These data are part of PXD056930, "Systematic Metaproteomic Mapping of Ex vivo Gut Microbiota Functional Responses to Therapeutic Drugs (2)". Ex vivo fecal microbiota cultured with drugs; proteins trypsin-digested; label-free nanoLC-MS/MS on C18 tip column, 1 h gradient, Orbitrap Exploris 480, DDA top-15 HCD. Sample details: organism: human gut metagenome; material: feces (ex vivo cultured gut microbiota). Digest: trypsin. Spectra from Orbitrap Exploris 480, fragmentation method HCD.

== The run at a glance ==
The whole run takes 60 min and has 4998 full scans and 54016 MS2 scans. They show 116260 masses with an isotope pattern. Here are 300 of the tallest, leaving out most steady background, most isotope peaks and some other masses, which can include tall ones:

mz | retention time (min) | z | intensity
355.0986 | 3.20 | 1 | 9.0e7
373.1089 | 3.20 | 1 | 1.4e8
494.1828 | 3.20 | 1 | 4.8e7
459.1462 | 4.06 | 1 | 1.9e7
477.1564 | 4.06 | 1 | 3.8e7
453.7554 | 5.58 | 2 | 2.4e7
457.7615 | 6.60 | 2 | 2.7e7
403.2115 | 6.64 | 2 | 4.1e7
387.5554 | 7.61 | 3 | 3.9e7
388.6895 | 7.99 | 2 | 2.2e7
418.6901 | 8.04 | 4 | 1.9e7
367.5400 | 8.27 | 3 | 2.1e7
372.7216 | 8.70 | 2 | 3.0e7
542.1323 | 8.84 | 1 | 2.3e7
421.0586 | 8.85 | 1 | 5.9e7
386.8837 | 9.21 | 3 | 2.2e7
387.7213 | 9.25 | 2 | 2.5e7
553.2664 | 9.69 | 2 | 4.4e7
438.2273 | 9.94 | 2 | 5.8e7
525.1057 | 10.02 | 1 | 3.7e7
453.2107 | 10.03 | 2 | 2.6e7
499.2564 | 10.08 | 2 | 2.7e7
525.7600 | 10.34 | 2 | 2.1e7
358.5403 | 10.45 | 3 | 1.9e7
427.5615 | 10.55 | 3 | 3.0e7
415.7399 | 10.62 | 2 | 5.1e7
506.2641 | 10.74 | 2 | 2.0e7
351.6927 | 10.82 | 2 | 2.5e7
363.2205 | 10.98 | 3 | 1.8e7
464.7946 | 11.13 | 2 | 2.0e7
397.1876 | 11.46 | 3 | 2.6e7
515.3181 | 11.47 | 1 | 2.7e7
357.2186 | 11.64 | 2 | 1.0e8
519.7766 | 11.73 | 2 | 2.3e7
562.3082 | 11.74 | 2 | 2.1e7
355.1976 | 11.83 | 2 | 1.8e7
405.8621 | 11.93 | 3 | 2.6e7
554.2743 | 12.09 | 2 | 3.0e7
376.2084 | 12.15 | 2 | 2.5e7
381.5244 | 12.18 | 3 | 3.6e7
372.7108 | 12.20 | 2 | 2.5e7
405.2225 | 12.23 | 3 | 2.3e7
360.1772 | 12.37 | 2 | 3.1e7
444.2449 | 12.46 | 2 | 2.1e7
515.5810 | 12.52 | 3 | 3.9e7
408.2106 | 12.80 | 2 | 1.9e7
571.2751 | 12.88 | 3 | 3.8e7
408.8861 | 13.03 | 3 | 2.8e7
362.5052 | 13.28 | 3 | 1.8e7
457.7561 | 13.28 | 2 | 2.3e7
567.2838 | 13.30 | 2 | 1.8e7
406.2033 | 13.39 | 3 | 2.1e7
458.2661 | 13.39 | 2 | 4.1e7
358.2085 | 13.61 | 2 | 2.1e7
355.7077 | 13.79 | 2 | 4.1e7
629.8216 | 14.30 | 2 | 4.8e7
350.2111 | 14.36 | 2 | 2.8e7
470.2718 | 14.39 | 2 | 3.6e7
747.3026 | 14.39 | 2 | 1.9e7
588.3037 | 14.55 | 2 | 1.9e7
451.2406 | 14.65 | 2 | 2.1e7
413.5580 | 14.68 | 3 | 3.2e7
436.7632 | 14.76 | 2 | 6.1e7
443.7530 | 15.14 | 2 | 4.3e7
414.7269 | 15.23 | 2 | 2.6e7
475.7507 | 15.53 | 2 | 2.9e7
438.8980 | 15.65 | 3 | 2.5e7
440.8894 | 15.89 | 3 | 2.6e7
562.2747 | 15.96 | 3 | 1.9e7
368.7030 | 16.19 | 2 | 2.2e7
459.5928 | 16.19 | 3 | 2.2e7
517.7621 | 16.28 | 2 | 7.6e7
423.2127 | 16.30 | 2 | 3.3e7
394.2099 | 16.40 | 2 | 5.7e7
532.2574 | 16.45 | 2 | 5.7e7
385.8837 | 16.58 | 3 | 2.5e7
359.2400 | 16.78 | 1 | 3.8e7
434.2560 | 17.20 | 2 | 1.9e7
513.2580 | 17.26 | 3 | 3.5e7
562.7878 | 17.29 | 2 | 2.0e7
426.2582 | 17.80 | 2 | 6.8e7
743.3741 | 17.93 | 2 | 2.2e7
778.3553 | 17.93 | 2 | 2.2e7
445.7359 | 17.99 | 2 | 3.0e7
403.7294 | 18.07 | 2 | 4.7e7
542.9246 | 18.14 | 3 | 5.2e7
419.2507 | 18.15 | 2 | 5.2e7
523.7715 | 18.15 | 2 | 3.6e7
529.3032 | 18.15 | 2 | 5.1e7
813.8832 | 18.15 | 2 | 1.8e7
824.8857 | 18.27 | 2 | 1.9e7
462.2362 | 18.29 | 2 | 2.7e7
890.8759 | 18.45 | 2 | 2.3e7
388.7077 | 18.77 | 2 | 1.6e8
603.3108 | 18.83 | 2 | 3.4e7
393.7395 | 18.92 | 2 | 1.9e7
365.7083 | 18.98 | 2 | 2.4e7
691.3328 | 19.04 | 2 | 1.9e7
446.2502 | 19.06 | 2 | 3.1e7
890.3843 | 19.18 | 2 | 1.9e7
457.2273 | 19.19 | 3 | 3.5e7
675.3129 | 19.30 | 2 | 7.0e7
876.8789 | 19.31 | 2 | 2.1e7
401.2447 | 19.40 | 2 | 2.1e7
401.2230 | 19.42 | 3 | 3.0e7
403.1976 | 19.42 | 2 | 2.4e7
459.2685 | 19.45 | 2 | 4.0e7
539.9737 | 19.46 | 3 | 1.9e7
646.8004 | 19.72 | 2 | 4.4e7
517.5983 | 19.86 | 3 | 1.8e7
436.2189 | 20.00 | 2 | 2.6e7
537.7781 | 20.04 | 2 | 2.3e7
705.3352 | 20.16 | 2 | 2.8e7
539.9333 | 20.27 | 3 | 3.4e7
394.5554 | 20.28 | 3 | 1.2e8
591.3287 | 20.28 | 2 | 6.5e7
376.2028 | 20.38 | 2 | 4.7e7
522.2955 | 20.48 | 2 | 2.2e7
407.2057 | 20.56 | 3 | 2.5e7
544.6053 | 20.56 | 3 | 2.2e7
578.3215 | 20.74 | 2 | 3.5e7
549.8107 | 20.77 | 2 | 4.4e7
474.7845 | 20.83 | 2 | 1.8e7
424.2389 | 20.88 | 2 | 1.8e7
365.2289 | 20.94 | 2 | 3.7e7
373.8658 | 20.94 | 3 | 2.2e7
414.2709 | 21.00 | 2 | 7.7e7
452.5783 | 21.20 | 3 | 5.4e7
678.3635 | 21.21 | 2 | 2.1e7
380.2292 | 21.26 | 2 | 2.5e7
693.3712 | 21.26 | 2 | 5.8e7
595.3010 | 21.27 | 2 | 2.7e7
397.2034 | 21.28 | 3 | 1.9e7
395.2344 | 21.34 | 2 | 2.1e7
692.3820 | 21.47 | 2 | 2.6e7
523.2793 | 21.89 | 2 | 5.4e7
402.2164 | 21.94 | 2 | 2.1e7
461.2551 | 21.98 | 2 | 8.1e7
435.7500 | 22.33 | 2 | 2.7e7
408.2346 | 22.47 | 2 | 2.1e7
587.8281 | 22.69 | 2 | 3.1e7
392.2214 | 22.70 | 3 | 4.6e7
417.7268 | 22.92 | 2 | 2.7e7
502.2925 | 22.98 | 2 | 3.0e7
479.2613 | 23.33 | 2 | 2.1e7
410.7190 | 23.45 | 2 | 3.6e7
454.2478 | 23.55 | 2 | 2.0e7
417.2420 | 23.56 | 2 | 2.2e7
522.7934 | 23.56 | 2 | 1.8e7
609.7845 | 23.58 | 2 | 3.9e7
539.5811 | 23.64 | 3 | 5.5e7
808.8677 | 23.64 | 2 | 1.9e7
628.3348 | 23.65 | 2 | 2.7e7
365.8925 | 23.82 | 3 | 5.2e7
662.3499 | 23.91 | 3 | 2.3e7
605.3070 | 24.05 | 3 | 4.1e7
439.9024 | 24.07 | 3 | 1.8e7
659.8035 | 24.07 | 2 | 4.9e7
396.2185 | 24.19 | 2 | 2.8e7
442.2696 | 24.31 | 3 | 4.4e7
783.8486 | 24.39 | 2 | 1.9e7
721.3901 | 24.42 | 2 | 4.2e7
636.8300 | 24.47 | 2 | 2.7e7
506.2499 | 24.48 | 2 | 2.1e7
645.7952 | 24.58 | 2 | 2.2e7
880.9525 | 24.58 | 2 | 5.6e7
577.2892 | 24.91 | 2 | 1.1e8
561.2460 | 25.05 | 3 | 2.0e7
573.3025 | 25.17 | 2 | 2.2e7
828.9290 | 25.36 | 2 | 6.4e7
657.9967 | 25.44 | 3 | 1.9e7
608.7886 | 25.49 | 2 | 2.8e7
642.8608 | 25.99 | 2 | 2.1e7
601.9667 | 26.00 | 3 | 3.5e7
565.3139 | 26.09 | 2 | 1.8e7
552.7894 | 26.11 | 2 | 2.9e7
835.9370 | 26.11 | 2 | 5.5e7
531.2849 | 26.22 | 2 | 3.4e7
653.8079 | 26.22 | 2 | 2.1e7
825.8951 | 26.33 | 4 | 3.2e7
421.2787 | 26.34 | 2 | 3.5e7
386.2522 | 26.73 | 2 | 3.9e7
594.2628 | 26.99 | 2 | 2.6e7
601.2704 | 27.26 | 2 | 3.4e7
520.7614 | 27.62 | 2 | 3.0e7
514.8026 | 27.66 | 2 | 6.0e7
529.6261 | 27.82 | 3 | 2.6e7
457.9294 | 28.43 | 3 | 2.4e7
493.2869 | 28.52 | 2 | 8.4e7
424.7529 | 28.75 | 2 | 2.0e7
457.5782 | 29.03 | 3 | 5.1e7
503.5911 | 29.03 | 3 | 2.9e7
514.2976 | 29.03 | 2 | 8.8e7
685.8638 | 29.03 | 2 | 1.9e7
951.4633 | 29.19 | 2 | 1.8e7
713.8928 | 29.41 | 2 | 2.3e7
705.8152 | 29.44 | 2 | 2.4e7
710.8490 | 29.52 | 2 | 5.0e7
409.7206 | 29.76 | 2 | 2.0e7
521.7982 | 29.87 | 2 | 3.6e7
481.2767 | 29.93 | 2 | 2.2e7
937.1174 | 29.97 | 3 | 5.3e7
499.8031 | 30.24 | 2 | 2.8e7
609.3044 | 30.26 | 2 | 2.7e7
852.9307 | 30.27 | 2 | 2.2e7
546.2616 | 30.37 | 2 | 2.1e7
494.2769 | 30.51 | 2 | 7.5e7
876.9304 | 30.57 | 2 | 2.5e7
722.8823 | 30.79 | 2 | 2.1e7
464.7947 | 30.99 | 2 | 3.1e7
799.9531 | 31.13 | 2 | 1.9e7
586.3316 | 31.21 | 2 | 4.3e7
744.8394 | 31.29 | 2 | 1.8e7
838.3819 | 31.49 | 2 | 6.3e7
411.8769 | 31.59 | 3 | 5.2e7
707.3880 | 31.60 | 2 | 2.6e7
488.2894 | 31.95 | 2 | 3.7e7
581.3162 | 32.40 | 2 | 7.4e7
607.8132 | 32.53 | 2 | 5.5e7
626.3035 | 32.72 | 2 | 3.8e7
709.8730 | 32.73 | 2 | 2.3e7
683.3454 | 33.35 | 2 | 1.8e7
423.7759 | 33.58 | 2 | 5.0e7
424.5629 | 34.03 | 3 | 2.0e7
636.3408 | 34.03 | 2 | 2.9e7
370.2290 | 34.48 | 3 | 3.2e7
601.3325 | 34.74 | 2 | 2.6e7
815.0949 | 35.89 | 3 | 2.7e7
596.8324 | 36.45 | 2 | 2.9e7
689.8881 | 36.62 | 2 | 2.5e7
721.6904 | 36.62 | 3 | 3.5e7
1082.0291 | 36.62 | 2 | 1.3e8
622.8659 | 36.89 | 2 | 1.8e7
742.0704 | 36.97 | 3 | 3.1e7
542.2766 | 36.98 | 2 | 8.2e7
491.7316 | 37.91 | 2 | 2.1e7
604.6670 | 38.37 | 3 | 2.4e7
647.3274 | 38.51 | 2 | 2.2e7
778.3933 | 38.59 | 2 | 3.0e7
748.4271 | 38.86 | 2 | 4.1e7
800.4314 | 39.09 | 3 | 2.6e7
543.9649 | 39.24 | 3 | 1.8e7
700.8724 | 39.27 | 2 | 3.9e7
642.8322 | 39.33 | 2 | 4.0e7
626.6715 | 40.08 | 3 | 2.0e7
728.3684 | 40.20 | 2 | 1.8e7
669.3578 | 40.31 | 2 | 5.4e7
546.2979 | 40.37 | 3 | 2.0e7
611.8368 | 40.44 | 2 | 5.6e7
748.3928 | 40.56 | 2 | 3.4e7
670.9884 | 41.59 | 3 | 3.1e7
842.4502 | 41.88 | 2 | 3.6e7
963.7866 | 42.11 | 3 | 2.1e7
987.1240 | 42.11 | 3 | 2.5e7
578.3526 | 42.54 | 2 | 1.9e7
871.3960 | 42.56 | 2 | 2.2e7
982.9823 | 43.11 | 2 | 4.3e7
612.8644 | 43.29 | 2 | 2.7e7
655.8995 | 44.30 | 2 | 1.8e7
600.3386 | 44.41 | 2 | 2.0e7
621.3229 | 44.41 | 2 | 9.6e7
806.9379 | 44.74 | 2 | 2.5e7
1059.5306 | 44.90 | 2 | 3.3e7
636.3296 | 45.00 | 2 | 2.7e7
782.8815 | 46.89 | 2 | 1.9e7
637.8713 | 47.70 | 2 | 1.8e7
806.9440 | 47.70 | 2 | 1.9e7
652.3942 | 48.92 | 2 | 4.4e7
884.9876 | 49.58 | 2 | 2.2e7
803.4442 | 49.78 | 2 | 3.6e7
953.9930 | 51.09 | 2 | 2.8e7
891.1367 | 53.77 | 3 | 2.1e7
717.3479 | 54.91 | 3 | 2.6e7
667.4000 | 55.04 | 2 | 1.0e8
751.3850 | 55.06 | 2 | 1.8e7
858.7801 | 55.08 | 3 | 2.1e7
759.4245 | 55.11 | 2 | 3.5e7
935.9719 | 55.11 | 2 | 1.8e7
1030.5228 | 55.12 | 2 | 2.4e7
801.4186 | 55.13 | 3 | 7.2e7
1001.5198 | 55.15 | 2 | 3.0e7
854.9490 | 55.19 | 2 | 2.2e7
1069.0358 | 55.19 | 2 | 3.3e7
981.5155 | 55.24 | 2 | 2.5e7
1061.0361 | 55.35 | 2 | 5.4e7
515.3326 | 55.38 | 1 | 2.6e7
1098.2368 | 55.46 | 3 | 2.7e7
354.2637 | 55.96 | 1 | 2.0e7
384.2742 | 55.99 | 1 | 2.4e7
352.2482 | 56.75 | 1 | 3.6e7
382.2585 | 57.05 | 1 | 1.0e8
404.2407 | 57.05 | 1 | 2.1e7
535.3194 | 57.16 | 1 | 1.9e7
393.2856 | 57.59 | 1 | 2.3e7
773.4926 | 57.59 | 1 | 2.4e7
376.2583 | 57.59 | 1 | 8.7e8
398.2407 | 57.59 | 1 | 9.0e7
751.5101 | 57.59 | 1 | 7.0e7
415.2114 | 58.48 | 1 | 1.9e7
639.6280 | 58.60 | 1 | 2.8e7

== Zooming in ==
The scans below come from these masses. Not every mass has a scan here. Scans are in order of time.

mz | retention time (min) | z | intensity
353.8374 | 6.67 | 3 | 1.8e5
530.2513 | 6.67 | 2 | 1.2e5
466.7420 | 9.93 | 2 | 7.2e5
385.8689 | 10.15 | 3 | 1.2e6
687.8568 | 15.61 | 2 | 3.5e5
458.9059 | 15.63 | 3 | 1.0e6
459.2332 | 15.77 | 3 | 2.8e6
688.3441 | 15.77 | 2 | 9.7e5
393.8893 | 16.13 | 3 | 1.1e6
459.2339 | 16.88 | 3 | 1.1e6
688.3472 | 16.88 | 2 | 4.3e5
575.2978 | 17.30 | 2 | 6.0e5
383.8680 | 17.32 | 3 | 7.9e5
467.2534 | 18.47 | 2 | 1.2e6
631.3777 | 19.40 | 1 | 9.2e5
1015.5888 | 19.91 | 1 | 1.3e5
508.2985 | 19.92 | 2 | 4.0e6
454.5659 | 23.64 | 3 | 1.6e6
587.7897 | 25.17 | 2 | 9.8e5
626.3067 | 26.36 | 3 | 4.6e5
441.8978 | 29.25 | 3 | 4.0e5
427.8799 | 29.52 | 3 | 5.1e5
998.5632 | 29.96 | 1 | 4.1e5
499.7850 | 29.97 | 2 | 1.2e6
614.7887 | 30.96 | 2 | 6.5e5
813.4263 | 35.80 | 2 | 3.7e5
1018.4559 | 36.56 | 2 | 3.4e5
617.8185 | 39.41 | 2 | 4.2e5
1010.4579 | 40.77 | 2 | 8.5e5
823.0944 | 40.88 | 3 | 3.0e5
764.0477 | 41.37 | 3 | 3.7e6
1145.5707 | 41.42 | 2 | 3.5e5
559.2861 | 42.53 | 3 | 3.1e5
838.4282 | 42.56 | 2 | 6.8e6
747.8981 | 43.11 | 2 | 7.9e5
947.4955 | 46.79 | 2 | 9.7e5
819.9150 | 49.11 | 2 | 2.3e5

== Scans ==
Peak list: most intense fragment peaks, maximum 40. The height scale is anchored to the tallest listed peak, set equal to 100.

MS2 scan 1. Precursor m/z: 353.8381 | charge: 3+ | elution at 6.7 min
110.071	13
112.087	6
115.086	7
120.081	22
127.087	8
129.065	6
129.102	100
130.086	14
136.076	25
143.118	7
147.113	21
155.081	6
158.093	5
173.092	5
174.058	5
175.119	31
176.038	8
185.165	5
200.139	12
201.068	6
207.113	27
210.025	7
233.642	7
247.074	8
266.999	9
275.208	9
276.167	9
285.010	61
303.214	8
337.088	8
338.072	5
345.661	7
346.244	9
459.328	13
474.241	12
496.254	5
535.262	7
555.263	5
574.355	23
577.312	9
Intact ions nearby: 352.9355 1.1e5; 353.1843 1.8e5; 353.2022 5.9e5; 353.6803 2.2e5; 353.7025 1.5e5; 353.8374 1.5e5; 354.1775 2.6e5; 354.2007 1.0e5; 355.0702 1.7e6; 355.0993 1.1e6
Call: SFAAQHNER
Est. probability: 90%
Peak identities: 175.119: y1, 555.263: y4, 158.093: y1-NH3, 207.113: a2, 110.071: imm H, 112.087: imm R-NH3, 120.081: imm F

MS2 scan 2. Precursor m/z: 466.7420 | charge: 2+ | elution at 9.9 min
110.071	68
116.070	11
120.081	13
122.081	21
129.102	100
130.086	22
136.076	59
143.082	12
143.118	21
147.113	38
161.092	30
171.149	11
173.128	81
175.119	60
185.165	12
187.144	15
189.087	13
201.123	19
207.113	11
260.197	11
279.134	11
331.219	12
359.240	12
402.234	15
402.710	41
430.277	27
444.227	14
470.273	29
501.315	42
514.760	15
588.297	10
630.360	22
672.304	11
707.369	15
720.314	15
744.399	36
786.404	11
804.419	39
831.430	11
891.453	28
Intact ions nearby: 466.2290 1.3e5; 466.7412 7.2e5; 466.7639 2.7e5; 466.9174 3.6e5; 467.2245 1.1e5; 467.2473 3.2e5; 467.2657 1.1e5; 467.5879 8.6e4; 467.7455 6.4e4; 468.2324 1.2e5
Call: TSNEAAAIR
Est. probability: 99%
Peak identities: 175.119: y1, 359.240: y3, 430.277: y4, 501.315: y5, 630.360: y6, 744.399: y7, 831.430: y8, 189.087: b2, 161.092: a2

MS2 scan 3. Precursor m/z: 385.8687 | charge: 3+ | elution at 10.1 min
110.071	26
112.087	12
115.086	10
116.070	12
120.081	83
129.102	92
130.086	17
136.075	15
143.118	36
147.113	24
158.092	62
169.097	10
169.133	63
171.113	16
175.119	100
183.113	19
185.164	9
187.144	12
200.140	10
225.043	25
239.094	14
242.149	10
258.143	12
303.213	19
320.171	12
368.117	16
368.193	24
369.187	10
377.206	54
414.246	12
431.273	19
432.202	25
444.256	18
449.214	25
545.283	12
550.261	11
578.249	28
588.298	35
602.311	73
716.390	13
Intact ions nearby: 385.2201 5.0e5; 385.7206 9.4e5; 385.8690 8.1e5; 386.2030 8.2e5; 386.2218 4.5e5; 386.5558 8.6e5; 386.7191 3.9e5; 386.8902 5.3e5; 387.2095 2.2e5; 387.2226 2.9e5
Call: RYEEFQKR
Est. probability: 99%
Peak identities: 175.119: y1, 303.213: y2, 431.273: y3, 320.171: b2, 449.214: b3, 158.092: y1-NH3, 414.246: y3-NH3, 112.087: imm R-NH3, 120.081: imm F, 136.075: imm Y

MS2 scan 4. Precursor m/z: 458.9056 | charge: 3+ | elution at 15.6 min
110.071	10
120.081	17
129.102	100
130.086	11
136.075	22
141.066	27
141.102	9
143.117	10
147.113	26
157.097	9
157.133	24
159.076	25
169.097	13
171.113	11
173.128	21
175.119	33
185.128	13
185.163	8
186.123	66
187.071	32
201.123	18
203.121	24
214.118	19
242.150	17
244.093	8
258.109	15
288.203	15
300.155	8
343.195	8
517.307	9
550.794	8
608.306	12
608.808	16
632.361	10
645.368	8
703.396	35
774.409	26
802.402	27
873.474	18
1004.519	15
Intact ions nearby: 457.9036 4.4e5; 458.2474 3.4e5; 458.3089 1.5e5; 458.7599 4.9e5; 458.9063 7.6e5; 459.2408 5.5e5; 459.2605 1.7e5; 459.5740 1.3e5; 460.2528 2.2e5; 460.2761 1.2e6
Call: ADAIMVEQANGKK
Est. probability: 99%
Peak identities: 147.113: y1, 517.307: y5, 645.368: y6, 774.409: y7, 873.474: y8, 1004.519: y9, 187.071: b2, 258.109: b3, 129.102: y1-H2O, 130.086: y1-NH3, 550.794: y10-NH3²⁺, 159.076: a2, 300.155: internal DAI

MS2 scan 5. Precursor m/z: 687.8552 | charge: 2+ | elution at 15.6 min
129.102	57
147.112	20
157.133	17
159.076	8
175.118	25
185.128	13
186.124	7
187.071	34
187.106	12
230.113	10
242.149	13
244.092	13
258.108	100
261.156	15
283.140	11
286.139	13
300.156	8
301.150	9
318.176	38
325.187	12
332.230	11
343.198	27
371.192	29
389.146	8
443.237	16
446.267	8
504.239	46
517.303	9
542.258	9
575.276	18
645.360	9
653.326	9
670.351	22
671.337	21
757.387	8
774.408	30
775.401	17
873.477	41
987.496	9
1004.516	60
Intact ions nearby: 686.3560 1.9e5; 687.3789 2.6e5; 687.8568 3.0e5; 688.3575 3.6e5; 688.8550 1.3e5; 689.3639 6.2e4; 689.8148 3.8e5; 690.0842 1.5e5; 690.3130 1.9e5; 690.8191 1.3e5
The same neutral mass as scan 4, at another charge and at about the same time. Shared peaks include that scan's b2, b3, y1, y5, y6, y7, y8 and y9.
Call: ADAIMVEQANGKK
Est. probability: 99%
Peak identities: 147.112: y1, 332.230: y3, 446.267: y4, 517.303: y5, 645.360: y6, 774.408: y7, 873.477: y8, 1004.516: y9, 187.071: b2, 258.108: b3, 371.192: b4, 129.102: y1-H2O, 757.387: y7-NH3, 987.496: y9-NH3, 159.076: a2, 230.113: a3, 343.198: a4, 157.133: internal AI-CO, 185.128: internal AI, 186.124: internal GK, 300.156: internal DAI

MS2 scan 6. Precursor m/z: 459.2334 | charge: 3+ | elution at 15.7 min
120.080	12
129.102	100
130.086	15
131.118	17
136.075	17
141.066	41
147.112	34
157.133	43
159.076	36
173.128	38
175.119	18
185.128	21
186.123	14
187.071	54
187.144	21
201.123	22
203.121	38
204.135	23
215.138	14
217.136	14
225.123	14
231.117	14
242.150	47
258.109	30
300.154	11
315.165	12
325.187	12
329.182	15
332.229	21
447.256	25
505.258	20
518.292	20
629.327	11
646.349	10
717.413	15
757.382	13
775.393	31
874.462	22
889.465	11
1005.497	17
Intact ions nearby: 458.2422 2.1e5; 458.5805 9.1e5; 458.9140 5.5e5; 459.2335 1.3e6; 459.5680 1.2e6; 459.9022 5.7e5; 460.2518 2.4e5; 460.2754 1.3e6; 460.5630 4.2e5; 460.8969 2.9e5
Compared with scan 5, the neutral mass is about 0.98 Da heavier. Shared peaks include that scan's b2, b3, y1 and y3. Shifted by that mass: that scan's y4 to 447.256, y5 to 518.292, y6 to 646.349, y7 to 775.393, y8 to 874.462.
Call: ADAIMVEQAN(deam)GKK
Est. probability: 98%
Peak identities: 147.112: y1, 332.229: y3, 447.256: y4, 518.292: y5, 646.349: y6, 775.393: y7, 874.462: y8, 1005.497: y9, 187.071: b2, 258.109: b3, 129.102: y1-H2O, 130.086: y1-NH3, 629.327: y6-NH3, 315.165: y6-NH3²⁺, 757.382: y7-H2O, 159.076: a2, 300.154: internal DAI

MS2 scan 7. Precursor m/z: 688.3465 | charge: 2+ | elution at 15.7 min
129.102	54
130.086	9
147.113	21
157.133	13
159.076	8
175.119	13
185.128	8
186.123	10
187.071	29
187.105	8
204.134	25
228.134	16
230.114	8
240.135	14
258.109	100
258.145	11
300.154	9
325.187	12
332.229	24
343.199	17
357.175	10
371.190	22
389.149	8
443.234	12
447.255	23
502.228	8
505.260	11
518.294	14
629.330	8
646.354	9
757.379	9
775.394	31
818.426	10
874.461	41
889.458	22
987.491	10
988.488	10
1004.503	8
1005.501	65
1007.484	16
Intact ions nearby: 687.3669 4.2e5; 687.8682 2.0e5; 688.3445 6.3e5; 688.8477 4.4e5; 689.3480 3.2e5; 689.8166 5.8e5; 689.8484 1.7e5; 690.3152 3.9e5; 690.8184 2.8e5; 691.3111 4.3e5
Same neutral mass as scan 6, at another charge and at about the same time. Shared peaks include scan 6's y1, y3, y4, y5, y6, y7, y8 and y9.
Call: ADAIMVEQAN(deam)GKK
Est. probability: 98%
Peak identities: 147.113: y1, 332.229: y3, 447.255: y4, 518.294: y5, 646.354: y6, 775.394: y7, 874.461: y8, 1005.501: y9, 187.071: b2, 258.109: b3, 371.190: b4, 502.228: b5, 129.102: y1-H2O, 130.086: y1-NH3, 629.330: y6-NH3, 757.379: y7-H2O, 987.491: y9-H2O, 159.076: a2, 230.114: a3, 343.199: a4, 157.133: internal AI-CO, 185.128: internal AI, 186.123: internal GK, 300.154: internal DAI, 357.175: internal VEQ, 988.488: y9-H2O isotope

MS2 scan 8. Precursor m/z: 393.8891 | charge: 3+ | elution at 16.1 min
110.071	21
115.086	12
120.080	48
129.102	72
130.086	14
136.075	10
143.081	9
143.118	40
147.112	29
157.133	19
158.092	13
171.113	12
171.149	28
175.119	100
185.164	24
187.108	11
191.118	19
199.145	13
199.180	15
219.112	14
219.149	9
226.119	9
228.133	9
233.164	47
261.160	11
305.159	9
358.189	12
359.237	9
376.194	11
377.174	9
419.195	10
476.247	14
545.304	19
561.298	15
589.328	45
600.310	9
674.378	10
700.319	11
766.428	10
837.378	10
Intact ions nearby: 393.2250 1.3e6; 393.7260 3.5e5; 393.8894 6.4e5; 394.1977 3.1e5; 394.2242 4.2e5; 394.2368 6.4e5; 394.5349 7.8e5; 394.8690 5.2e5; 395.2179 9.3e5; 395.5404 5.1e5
Call: AVDKAFAAMKK
Est. probability: 90%
Peak identities: 147.112: y1, 766.428: y7, 171.113: b2, 129.102: y1-H2O, 130.086: y1-NH3, 143.118: a2, 120.080: imm F

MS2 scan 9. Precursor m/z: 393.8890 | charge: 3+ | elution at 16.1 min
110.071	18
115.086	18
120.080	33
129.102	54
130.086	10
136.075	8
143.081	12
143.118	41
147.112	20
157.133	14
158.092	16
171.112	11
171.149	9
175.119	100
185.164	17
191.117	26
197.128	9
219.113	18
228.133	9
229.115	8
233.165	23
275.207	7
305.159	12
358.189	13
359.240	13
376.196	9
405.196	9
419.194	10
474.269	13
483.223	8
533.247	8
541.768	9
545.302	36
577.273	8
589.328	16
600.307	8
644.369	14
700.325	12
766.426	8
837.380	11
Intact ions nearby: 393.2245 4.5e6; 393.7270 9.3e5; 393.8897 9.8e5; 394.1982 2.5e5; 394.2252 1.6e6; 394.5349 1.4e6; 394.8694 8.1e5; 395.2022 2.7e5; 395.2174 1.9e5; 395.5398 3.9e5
Same precursor as scan 8 and at about the same time. The peaks in common include scan 8's b2, y1 and y7.
Call: AVDKAFAAMKK
Est. probability: 90%
Peak identities: 147.112: y1, 275.207: y2, 766.426: y7, 171.112: b2, 129.102: y1-H2O, 130.086: y1-NH3, 143.118: a2, 120.080: imm F

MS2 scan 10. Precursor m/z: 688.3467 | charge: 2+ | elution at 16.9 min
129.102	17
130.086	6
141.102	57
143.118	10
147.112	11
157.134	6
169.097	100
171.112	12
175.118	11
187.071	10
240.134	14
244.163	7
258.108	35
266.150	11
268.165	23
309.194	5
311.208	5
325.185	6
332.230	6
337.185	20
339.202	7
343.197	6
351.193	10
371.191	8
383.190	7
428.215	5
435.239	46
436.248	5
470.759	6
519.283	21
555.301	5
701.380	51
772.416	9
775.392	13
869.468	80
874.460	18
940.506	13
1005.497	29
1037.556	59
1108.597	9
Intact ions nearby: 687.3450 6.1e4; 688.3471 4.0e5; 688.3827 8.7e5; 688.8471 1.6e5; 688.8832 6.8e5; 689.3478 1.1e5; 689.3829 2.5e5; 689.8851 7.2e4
Same precursor as scan 7. The peaks in common include scan 7's b2, b3, b4, y1, y3, y7, y8 and y9.
Call: ADAIMVEQAN(deam)GKK
Est. probability: 90%
Peak identities: 147.112: y1, 332.230: y3, 775.392: y7, 874.460: y8, 1005.497: y9, 187.071: b2, 258.108: b3, 371.191: b4, 129.102: y1-H2O, 130.086: y1-NH3, 343.197: a4

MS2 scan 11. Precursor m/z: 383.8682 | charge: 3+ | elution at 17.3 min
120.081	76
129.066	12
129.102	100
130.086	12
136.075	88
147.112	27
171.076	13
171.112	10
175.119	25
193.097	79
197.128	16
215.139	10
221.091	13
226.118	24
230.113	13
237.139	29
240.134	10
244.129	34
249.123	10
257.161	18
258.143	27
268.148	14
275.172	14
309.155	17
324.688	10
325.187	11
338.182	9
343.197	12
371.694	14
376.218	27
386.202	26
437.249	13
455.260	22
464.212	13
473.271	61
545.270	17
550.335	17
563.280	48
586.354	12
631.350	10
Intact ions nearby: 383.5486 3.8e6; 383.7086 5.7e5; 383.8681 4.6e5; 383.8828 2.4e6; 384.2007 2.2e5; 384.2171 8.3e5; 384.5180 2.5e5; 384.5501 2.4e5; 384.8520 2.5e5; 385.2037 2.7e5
Call: ELFEEQAKR
Est. probability: 90%
Peak identities: 175.119: y1, 631.350: y5, 371.694: y6-H2O²⁺, 215.139: a2, 120.081: imm F

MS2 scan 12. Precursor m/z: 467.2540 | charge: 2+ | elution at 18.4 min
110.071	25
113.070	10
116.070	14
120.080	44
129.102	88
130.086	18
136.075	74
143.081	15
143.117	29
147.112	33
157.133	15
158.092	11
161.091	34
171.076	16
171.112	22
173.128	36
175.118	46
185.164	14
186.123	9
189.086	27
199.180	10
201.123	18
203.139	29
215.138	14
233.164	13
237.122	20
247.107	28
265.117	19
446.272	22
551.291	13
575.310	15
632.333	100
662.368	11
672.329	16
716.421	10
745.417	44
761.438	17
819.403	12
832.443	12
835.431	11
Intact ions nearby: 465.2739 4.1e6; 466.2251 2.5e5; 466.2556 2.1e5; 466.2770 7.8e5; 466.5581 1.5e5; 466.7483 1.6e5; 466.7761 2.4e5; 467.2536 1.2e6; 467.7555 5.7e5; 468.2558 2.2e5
Call: TSLGESIAR
Est. probability: 98%
Peak identities: 175.118: y1, 446.272: y4, 575.310: y5, 632.333: y6, 745.417: y7, 832.443: y8, 189.086: b2, 158.092: y1-NH3, 171.076: b2-H2O, 161.091: a2

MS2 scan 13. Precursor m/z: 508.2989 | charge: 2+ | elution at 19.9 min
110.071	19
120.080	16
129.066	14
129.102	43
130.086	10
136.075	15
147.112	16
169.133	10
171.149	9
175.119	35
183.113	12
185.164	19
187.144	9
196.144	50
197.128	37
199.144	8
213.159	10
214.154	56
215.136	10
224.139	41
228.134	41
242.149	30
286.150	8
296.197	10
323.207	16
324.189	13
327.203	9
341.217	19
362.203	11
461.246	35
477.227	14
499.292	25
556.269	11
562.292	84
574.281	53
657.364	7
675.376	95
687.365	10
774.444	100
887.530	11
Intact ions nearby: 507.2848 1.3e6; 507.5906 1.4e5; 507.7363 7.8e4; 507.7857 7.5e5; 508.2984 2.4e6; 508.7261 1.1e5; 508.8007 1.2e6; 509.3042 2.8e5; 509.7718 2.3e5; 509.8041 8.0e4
Call: QLVLTSAQR
Est. probability: 99%
Peak identities: 175.119: y1, 461.246: y4, 562.292: y5, 675.376: y6, 774.444: y7, 887.530: y8, 242.149: b2, 341.217: b3, 286.150: y2-NH3, 657.364: y6-H2O, 224.139: b2-H2O, 323.207: b3-H2O, 324.189: b3-NH3, 214.154: a2, 499.292: prec-H2O²⁺, 185.164: internal LV-CO, 213.159: internal LV

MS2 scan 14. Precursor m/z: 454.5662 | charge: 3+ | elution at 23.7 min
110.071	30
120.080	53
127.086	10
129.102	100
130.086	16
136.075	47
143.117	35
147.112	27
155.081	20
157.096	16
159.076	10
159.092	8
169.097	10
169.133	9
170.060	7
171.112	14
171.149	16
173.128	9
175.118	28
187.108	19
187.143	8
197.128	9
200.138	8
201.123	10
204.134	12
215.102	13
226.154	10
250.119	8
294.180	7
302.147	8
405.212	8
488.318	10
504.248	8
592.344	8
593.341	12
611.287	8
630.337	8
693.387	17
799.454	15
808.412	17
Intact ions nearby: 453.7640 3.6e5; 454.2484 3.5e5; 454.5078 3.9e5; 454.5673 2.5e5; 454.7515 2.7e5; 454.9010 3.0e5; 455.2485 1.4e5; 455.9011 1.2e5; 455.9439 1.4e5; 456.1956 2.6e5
Call: SPGIFFEHDKGK
Est. probability: 90%
Peak identities: 147.112: y1, 204.134: y2, 504.248: y8²⁺, 129.102: y1-H2O, 130.086: y1-NH3, 187.108: y2-NH3, 157.096: a2, 110.071: imm H, 120.080: imm F

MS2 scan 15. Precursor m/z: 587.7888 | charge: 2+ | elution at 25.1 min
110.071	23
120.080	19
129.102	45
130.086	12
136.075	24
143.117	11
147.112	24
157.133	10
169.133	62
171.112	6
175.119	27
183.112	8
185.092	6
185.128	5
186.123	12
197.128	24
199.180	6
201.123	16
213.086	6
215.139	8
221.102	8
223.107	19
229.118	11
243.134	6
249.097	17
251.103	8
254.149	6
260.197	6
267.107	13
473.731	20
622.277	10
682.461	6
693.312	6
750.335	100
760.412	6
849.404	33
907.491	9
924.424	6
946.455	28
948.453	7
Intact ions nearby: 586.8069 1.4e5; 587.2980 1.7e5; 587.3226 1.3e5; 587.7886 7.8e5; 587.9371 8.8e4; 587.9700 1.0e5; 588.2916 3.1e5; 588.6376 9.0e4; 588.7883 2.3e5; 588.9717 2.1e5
Call: IDPVGAC(cam)VGMR
Est. probability: 99%
Peak identities: 175.119: y1, 622.277: y5, 693.312: y6, 750.335: y7, 849.404: y8, 946.455: y9, 473.731: y9²⁺, 229.118: b2, 201.123: a2, 254.149: internal PVG

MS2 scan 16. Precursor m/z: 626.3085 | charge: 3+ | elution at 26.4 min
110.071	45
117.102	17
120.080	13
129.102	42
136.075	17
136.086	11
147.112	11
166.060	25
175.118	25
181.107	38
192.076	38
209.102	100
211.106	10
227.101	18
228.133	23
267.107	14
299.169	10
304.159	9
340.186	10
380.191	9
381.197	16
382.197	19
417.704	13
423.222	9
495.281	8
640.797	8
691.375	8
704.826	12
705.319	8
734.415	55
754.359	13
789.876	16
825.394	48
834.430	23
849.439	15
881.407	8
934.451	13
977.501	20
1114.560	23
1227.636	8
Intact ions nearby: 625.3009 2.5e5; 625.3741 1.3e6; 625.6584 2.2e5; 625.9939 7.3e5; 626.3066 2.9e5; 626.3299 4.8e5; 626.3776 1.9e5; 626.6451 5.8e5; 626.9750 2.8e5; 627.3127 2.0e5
Call: VQAAVQSMIDSGRTEER
Est. probability: 99%
Peak identities: 175.118: y1, 304.159: y2, 417.704: y7²⁺, 640.797: y11²⁺, 704.826: y12²⁺, 754.359: y13²⁺, 789.876: y14²⁺, 825.394: y15²⁺, 228.133: b2, 299.169: b3, 211.106: b2-NH3

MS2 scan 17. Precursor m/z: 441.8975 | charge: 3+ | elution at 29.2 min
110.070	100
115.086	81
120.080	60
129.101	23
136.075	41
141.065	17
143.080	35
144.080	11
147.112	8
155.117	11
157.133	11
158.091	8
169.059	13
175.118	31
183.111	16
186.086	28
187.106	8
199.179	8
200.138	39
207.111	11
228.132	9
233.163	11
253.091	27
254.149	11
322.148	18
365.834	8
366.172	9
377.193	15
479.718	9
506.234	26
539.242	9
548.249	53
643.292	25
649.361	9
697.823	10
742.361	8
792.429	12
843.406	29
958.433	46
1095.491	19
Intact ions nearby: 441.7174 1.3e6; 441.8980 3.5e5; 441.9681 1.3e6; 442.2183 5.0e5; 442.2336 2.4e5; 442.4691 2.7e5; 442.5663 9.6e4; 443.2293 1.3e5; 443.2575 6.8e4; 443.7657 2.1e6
Call: ANQAFDNFIKR
Est. probability: 90%
Peak identities: 175.118: y1, 792.429: y6, 186.086: b2, 200.138: y3-NH3²⁺, 169.059: b2-NH3, 158.091: a2, 120.080: imm F

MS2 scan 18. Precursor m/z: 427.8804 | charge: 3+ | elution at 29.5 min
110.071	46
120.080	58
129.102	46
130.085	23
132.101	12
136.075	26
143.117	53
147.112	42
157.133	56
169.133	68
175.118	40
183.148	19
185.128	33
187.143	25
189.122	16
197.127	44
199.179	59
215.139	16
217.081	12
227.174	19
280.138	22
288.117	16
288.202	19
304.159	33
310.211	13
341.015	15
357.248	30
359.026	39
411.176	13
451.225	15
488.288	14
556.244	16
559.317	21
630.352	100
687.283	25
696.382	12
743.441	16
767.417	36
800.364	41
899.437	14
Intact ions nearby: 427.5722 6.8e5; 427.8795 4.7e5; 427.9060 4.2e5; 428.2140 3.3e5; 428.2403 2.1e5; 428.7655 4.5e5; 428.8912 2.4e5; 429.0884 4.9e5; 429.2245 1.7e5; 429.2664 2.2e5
Call: no reliable match

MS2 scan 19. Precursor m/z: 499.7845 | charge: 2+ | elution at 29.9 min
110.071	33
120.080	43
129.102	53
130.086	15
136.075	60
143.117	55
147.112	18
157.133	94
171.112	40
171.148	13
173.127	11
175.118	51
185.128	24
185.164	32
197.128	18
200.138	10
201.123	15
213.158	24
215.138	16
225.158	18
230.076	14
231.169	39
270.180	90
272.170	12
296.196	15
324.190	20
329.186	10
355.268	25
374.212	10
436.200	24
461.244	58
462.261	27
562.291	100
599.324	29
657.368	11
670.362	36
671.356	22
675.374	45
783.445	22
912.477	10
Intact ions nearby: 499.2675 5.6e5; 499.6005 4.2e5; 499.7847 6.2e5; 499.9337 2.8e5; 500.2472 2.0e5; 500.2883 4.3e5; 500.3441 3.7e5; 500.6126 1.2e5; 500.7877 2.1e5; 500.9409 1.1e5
Relative to scan 13, the neutral mass is about 17.03 Da lighter. Shared peaks include scan 13's y1, y4, y5 and y6. Shifted by that mass: that scan's b3 to 324.190.
Call: (pyro)-QLVLTSAQR
Est. probability: 99%
Peak identities: 175.118: y1, 374.212: y3, 461.244: y4, 562.291: y5, 675.374: y6, 324.190: b3, 657.368: y6-H2O, 329.186: y6-H2O²⁺, 197.128: a2, 296.196: a3
Likely interfering peptide: ALGLNDELAHSSIR (3+), giving 185.128: b2, 462.261: y4, 599.324: y5, 670.362: y6, 783.445: y7

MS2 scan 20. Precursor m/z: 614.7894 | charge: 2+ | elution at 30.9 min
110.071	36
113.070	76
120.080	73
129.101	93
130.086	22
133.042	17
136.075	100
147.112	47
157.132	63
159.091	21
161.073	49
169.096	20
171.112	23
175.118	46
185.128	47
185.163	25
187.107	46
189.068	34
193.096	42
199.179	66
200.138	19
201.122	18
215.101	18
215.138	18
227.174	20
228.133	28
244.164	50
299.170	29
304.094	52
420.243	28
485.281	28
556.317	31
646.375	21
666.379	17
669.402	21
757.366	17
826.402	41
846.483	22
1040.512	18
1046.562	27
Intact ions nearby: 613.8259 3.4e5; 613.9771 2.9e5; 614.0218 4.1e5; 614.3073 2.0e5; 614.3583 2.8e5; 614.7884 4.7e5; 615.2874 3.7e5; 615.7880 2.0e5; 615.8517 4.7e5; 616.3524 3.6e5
Call: GMDVC(cam)FVTTAK
Est. probability: 99%
Peak identities: 147.112: y1, 420.243: y4, 666.379: y6, 826.402: y7, 1040.512: y9, 189.068: b2, 304.094: b3, 129.101: y1-H2O, 130.086: y1-NH3, 200.138: y2-H2O, 201.122: y2-NH3, 161.073: a2, 120.080: imm F, 133.042: imm C(cam)

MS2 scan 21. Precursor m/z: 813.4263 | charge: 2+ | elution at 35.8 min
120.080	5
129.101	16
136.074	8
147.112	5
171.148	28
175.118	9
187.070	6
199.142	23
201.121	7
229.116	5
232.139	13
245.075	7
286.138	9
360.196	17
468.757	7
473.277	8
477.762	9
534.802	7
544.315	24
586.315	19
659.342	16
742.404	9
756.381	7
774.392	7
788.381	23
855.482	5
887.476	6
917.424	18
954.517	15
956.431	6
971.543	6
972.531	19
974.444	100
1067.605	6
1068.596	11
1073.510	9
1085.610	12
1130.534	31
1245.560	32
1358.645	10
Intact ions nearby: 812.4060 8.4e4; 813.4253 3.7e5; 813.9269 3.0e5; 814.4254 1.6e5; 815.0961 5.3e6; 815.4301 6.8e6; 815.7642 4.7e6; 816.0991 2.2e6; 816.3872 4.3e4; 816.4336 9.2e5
Call: EVDELNAIGVPNVEK
Est. probability: 90%
Peak identities: 147.112: y1, 586.315: y5, 742.404: y7, 855.482: y8, 229.116: b2, 129.101: y1-H2O, 201.121: a2

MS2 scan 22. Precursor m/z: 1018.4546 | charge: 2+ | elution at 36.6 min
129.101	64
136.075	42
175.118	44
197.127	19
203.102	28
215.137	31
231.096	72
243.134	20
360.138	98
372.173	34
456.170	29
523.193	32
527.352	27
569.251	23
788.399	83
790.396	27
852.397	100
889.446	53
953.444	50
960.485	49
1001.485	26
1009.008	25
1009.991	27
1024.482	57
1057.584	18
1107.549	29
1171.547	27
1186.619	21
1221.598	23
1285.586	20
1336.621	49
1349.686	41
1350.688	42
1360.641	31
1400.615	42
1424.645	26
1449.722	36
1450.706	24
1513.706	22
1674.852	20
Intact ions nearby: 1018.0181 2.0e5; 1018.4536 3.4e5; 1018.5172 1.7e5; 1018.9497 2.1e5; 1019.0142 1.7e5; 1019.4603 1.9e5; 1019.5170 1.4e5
Call: TEEYIDNFATPYQAAM(ox)R
Est. probability: 99%
Peak identities: 175.118: y1, 852.397: y7, 953.444: y8, 1024.482: y9, 1171.547: y10, 1285.586: y11, 1400.615: y12, 1513.706: y13, 231.096: b2, 360.138: b3, 788.399: y7-CH4SO, 889.446: y8-CH4SO, 960.485: y9-CH4SO, 1107.549: y10-CH4SO, 1221.598: y11-CH4SO, 1336.621: y12-CH4SO, 203.102: a2, 136.075: imm Y

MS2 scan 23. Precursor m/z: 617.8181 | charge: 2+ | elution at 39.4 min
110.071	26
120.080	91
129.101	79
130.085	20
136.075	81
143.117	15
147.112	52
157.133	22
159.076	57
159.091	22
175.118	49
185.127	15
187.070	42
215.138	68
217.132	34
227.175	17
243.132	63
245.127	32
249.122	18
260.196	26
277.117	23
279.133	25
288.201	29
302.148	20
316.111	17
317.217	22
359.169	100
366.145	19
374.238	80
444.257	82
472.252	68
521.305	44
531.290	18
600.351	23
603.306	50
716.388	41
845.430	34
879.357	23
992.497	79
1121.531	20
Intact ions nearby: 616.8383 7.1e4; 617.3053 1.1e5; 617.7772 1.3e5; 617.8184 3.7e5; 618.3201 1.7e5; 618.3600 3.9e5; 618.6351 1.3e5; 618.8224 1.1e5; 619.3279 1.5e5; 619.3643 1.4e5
Call: IEFEIGEEIR
Est. probability: 99%
Peak identities: 175.118: y1, 288.201: y2, 603.306: y5, 716.388: y6, 845.430: y7, 992.497: y8, 1121.531: y9, 243.132: b2, 215.138: a2, 316.111: internal GEE, 120.080: imm F

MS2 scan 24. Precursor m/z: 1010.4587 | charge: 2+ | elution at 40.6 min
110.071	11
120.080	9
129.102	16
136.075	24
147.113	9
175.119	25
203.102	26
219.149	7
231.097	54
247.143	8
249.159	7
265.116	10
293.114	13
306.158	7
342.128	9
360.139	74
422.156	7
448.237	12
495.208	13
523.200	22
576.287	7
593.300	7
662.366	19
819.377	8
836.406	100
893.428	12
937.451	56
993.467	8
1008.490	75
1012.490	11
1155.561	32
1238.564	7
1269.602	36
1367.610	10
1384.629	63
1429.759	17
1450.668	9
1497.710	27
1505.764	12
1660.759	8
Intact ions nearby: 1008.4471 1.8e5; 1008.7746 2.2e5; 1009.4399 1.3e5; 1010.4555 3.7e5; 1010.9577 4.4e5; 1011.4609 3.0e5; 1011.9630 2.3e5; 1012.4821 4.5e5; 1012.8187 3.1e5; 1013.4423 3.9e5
Compared with scan 22, the neutral mass is about 15.99 Da lighter. The peaks in common include scan 22's b2, b3 and y1. Moved by the same mass: scan 22's y7 to 836.406, y8 to 937.451, y9 to 1008.490, y10 to 1155.561, y11 to 1269.602.
Call: TEEYIDNFATPYQAAMR
Est. probability: 99%
Peak identities: 175.119: y1, 306.158: y2, 448.237: y4, 576.287: y5, 836.406: y7, 937.451: y8, 1008.490: y9, 1155.561: y10, 1269.602: y11, 1384.629: y12, 1497.710: y13, 1660.759: y14, 231.097: b2, 360.139: b3, 523.200: b4, 819.377: y7-NH3, 1367.610: y12-NH3, 342.128: b3-H2O, 203.102: a2, 495.208: a4, 265.116: internal EY-CO, 293.114: internal EY, 422.156: internal EEY, 120.080: imm F, 136.075: imm Y

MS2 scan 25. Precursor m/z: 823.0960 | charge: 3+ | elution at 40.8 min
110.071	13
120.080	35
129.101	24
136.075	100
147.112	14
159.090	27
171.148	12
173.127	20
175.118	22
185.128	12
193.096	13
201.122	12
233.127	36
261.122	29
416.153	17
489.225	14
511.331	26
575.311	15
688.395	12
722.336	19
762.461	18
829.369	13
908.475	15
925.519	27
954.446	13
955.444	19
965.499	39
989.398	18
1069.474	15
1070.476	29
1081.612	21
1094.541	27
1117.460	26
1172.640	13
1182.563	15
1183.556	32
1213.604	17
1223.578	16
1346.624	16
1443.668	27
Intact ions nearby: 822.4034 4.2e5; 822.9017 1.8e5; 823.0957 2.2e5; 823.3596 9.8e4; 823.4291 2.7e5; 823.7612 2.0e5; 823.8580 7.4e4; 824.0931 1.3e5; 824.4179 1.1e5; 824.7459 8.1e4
Call: RLIGAPPGYVGYEEGGYLTEAVR
Est. probability: 99%
Peak identities: 175.118: y1, 575.311: y5, 688.395: y6, 908.475: y8, 965.499: y9, 1094.541: y10, 1223.578: y11, 1443.668: y13, 722.336: y13²⁺, 511.331: b5, 762.461: b8, 925.519: b9, 1081.612: b11, 136.075: imm Y

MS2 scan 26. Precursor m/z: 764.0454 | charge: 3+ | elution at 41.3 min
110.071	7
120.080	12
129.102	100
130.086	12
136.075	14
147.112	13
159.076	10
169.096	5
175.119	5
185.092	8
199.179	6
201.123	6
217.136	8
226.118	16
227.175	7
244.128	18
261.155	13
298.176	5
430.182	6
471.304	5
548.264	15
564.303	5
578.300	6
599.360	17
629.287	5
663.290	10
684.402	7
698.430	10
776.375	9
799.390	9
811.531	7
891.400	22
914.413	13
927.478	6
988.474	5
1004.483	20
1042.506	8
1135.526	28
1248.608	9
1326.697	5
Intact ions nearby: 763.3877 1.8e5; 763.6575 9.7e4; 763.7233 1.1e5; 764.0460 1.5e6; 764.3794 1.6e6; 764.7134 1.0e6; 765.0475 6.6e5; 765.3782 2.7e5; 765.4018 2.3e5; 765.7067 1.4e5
Call: DAKDQAGIDKIMIDLDGTENK
Est. probability: 99%
Peak identities: 147.112: y1, 261.155: y2, 548.264: y5, 663.290: y6, 776.375: y7, 891.400: y8, 1004.483: y9, 1135.526: y10, 1248.608: y11, 988.474: y18²⁺, 629.287: b6, 799.390: b8, 914.413: b9, 1042.506: b10, 578.300: b11²⁺, 129.102: y1-H2O, 130.086: y1-NH3, 244.128: y2-NH3, 159.076: a2

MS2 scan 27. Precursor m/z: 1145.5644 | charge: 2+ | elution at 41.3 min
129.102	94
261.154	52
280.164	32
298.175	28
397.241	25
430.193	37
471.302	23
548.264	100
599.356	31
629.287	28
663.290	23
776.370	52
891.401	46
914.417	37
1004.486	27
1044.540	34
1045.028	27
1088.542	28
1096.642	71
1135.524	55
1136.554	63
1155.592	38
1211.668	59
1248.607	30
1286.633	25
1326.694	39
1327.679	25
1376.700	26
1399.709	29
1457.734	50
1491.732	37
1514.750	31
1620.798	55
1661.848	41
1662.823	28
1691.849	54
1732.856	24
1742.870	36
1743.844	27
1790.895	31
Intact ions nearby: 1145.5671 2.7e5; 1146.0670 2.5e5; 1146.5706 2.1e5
The same neutral mass as scan 26, in a different charge state and at about the same time. Recurring here: that scan's y2, y5, y6, y7, y8, y9, y10 and y11.
Call: DAKDQAGIDKIMIDLDGTENK
Est. probability: 99%
Peak identities: 261.154: y2, 548.264: y5, 663.290: y6, 776.370: y7, 891.401: y8, 1004.486: y9, 1135.524: y10, 1248.607: y11, 1376.700: y12, 1491.732: y13, 1661.848: y15, 1732.856: y16, 430.193: b4, 629.287: b6, 914.417: b9, 1155.592: b11, 1286.633: b12, 1399.709: b13, 1514.750: b14, 1742.870: b16, 129.102: y1-H2O, 1136.554: prec-H2O²⁺

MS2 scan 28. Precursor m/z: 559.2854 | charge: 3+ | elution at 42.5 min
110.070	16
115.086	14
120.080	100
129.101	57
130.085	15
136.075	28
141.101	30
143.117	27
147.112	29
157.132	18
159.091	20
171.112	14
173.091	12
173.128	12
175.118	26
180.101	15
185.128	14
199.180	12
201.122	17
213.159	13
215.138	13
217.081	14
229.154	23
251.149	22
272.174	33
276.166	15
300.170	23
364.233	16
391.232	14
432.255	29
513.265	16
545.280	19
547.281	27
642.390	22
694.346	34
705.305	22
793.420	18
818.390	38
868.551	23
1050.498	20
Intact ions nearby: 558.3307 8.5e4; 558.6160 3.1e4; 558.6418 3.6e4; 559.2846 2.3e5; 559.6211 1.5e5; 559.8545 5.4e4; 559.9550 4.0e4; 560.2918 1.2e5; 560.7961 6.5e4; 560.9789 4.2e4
Call: IAAEQLPC(cam)VFDVSAR
Est. probability: 99%
Peak identities: 175.118: y1, 432.255: y4, 547.281: y5, 694.346: y6, 793.420: y7, 1050.498: y9, 185.128: b2, 513.265: b5, 157.132: a2, 120.080: imm F

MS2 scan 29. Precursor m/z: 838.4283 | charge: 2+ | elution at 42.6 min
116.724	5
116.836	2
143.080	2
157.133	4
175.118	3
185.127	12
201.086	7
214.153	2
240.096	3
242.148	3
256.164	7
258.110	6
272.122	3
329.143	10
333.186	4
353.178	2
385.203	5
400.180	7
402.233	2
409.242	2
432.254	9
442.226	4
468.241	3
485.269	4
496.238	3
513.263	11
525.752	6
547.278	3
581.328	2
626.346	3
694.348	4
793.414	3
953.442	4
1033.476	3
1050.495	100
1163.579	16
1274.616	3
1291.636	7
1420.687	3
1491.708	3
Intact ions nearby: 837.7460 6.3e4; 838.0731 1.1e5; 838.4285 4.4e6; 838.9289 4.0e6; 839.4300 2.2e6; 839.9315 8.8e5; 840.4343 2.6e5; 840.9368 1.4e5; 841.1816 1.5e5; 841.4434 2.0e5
The same neutral mass as scan 28, in a different charge state and at about the same time. Recurring here: scan 28's b2, b5, y1, y4, y5, y6, y7 and y9.
Call: IAAEQLPC(cam)VFDVSAR
Est. probability: 99%
Peak identities: 175.118: y1, 333.186: y3, 432.254: y4, 547.278: y5, 694.348: y6, 793.414: y7, 953.442: y8, 1050.495: y9, 525.752: y9²⁺, 1163.579: y10, 1291.636: y11, 1420.687: y12, 1491.708: y13, 185.127: b2, 256.164: b3, 385.203: b4, 513.263: b5, 626.346: b6, 1033.476: y9-NH3, 1274.616: y11-NH3, 496.238: b5-NH3, 157.133: a2, 485.269: a5, 143.080: internal AA, 201.086: internal AE, 214.153: internal QL-CO, 242.148: internal QL, 272.122: internal AAE, 329.143: internal AEQ, 400.180: internal AAEQ, 442.226: internal AEQL, 468.241: internal EQLP

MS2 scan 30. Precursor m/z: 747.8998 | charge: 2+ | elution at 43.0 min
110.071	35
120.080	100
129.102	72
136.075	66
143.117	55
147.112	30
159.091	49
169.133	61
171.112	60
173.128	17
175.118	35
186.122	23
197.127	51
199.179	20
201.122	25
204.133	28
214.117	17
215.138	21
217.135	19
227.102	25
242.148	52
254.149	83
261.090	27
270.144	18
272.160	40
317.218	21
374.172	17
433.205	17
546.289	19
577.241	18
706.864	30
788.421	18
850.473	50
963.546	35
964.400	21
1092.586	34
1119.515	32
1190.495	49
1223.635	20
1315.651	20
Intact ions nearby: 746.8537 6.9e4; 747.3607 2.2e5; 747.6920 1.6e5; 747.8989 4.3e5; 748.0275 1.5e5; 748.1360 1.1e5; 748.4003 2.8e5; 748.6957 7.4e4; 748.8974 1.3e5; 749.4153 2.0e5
Call: ASLMELTPATYIGK
Est. probability: 99%
Peak identities: 147.112: y1, 204.133: y2, 317.218: y3, 850.473: y8, 963.546: y9, 1092.586: y10, 1223.635: y11, 272.160: b3, 129.102: y1-H2O, 186.122: y2-H2O, 254.149: b3-H2O, 270.144: internal TPA, 374.172: internal LME, 433.205: internal PATY, 546.289: internal PATYI, 136.075: imm Y

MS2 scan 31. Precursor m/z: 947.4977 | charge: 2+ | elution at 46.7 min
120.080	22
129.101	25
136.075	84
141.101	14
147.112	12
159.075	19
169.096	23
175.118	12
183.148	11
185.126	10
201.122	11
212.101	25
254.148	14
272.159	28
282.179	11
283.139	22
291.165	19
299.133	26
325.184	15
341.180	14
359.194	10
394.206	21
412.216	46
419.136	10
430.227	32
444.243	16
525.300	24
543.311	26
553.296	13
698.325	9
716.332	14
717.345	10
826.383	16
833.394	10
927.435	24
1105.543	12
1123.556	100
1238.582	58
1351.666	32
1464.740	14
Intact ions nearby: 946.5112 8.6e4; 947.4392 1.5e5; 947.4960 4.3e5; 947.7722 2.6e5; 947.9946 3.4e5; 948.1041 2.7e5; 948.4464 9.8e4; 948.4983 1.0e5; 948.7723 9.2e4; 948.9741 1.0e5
Call: SALSALIDPVTGTDYVSGK
Est. probability: 99%
Peak identities: 147.112: y1, 291.165: y3, 553.296: y5, 826.383: y8, 927.435: y9, 1123.556: y11, 1238.582: y12, 1351.666: y13, 1464.740: y14, 159.075: b2, 272.159: b3, 359.194: b4, 430.227: b5, 543.311: b6, 129.101: y1-H2O, 1105.543: y11-H2O, 254.148: b3-H2O, 341.180: b4-H2O, 412.216: b5-H2O, 525.300: b6-H2O, 185.126: internal AL, 201.122: internal LS, 136.075: imm Y

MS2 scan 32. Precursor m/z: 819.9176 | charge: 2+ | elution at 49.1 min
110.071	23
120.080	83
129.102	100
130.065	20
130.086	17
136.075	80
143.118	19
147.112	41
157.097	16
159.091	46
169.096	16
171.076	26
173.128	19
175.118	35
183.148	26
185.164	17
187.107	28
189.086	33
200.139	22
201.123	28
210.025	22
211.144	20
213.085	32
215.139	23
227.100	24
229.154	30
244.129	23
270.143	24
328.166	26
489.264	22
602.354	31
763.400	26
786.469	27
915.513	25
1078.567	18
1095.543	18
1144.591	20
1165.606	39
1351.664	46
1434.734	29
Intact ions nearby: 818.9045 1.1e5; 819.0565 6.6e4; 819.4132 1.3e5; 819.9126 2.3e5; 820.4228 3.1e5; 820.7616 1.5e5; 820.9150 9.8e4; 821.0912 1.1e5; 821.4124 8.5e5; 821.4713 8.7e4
Call: STVGESYEAIINDLK
Est. probability: 99%
Peak identities: 147.112: y1, 489.264: y4, 602.354: y5, 786.469: y7, 915.513: y8, 1078.567: y9, 1165.606: y10, 1351.664: y12, 189.086: b2, 129.102: y1-H2O, 130.086: y1-NH3, 171.076: b2-H2O, 270.143: b3-H2O, 136.075: imm Y

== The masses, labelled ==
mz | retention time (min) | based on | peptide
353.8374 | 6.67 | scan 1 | SFAAQHNER
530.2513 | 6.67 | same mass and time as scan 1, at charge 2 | SFAAQHNER
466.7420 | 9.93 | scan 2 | TSNEAAAIR
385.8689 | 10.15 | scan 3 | RYEEFQKR
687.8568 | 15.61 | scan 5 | ADAIMVEQANGKK
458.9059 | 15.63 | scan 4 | ADAIMVEQANGKK
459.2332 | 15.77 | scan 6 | ADAIMVEQAN(deam)GKK
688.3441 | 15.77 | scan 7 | ADAIMVEQAN(deam)GKK
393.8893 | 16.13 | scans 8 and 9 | AVDKAFAAMKK
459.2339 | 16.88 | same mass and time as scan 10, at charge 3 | ADAIMVEQAN(deam)GKK
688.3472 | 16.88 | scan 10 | ADAIMVEQAN(deam)GKK
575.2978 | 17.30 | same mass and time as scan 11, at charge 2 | ELFEEQAKR
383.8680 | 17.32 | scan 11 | ELFEEQAKR
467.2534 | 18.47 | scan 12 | TSLGESIAR
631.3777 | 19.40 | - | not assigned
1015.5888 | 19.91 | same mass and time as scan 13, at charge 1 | QLVLTSAQR
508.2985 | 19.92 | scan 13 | QLVLTSAQR
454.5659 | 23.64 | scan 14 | SPGIFFEHDKGK
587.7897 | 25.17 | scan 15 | IDPVGAC(cam)VGMR
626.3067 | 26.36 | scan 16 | VQAAVQSMIDSGRTEER
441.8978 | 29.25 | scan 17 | ANQAFDNFIKR
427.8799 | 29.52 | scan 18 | not assigned
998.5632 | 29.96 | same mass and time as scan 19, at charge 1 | (pyro)-QLVLTSAQR
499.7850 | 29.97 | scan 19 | (pyro)-QLVLTSAQR
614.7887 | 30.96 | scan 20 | GMDVC(cam)FVTTAK
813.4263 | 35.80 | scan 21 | EVDELNAIGVPNVEK
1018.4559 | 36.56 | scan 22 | TEEYIDNFATPYQAAM(ox)R
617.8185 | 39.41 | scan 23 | IEFEIGEEIR
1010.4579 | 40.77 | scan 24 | TEEYIDNFATPYQAAMR
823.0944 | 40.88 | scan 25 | RLIGAPPGYVGYEEGGYLTEAVR
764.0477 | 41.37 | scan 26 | DAKDQAGIDKIMIDLDGTENK
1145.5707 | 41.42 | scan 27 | DAKDQAGIDKIMIDLDGTENK
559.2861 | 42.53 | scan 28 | IAAEQLPC(cam)VFDVSAR
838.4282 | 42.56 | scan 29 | IAAEQLPC(cam)VFDVSAR
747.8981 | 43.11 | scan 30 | ASLMELTPATYIGK
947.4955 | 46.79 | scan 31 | SALSALIDPVTGTDYVSGK
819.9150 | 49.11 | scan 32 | STVGESYEAIINDLK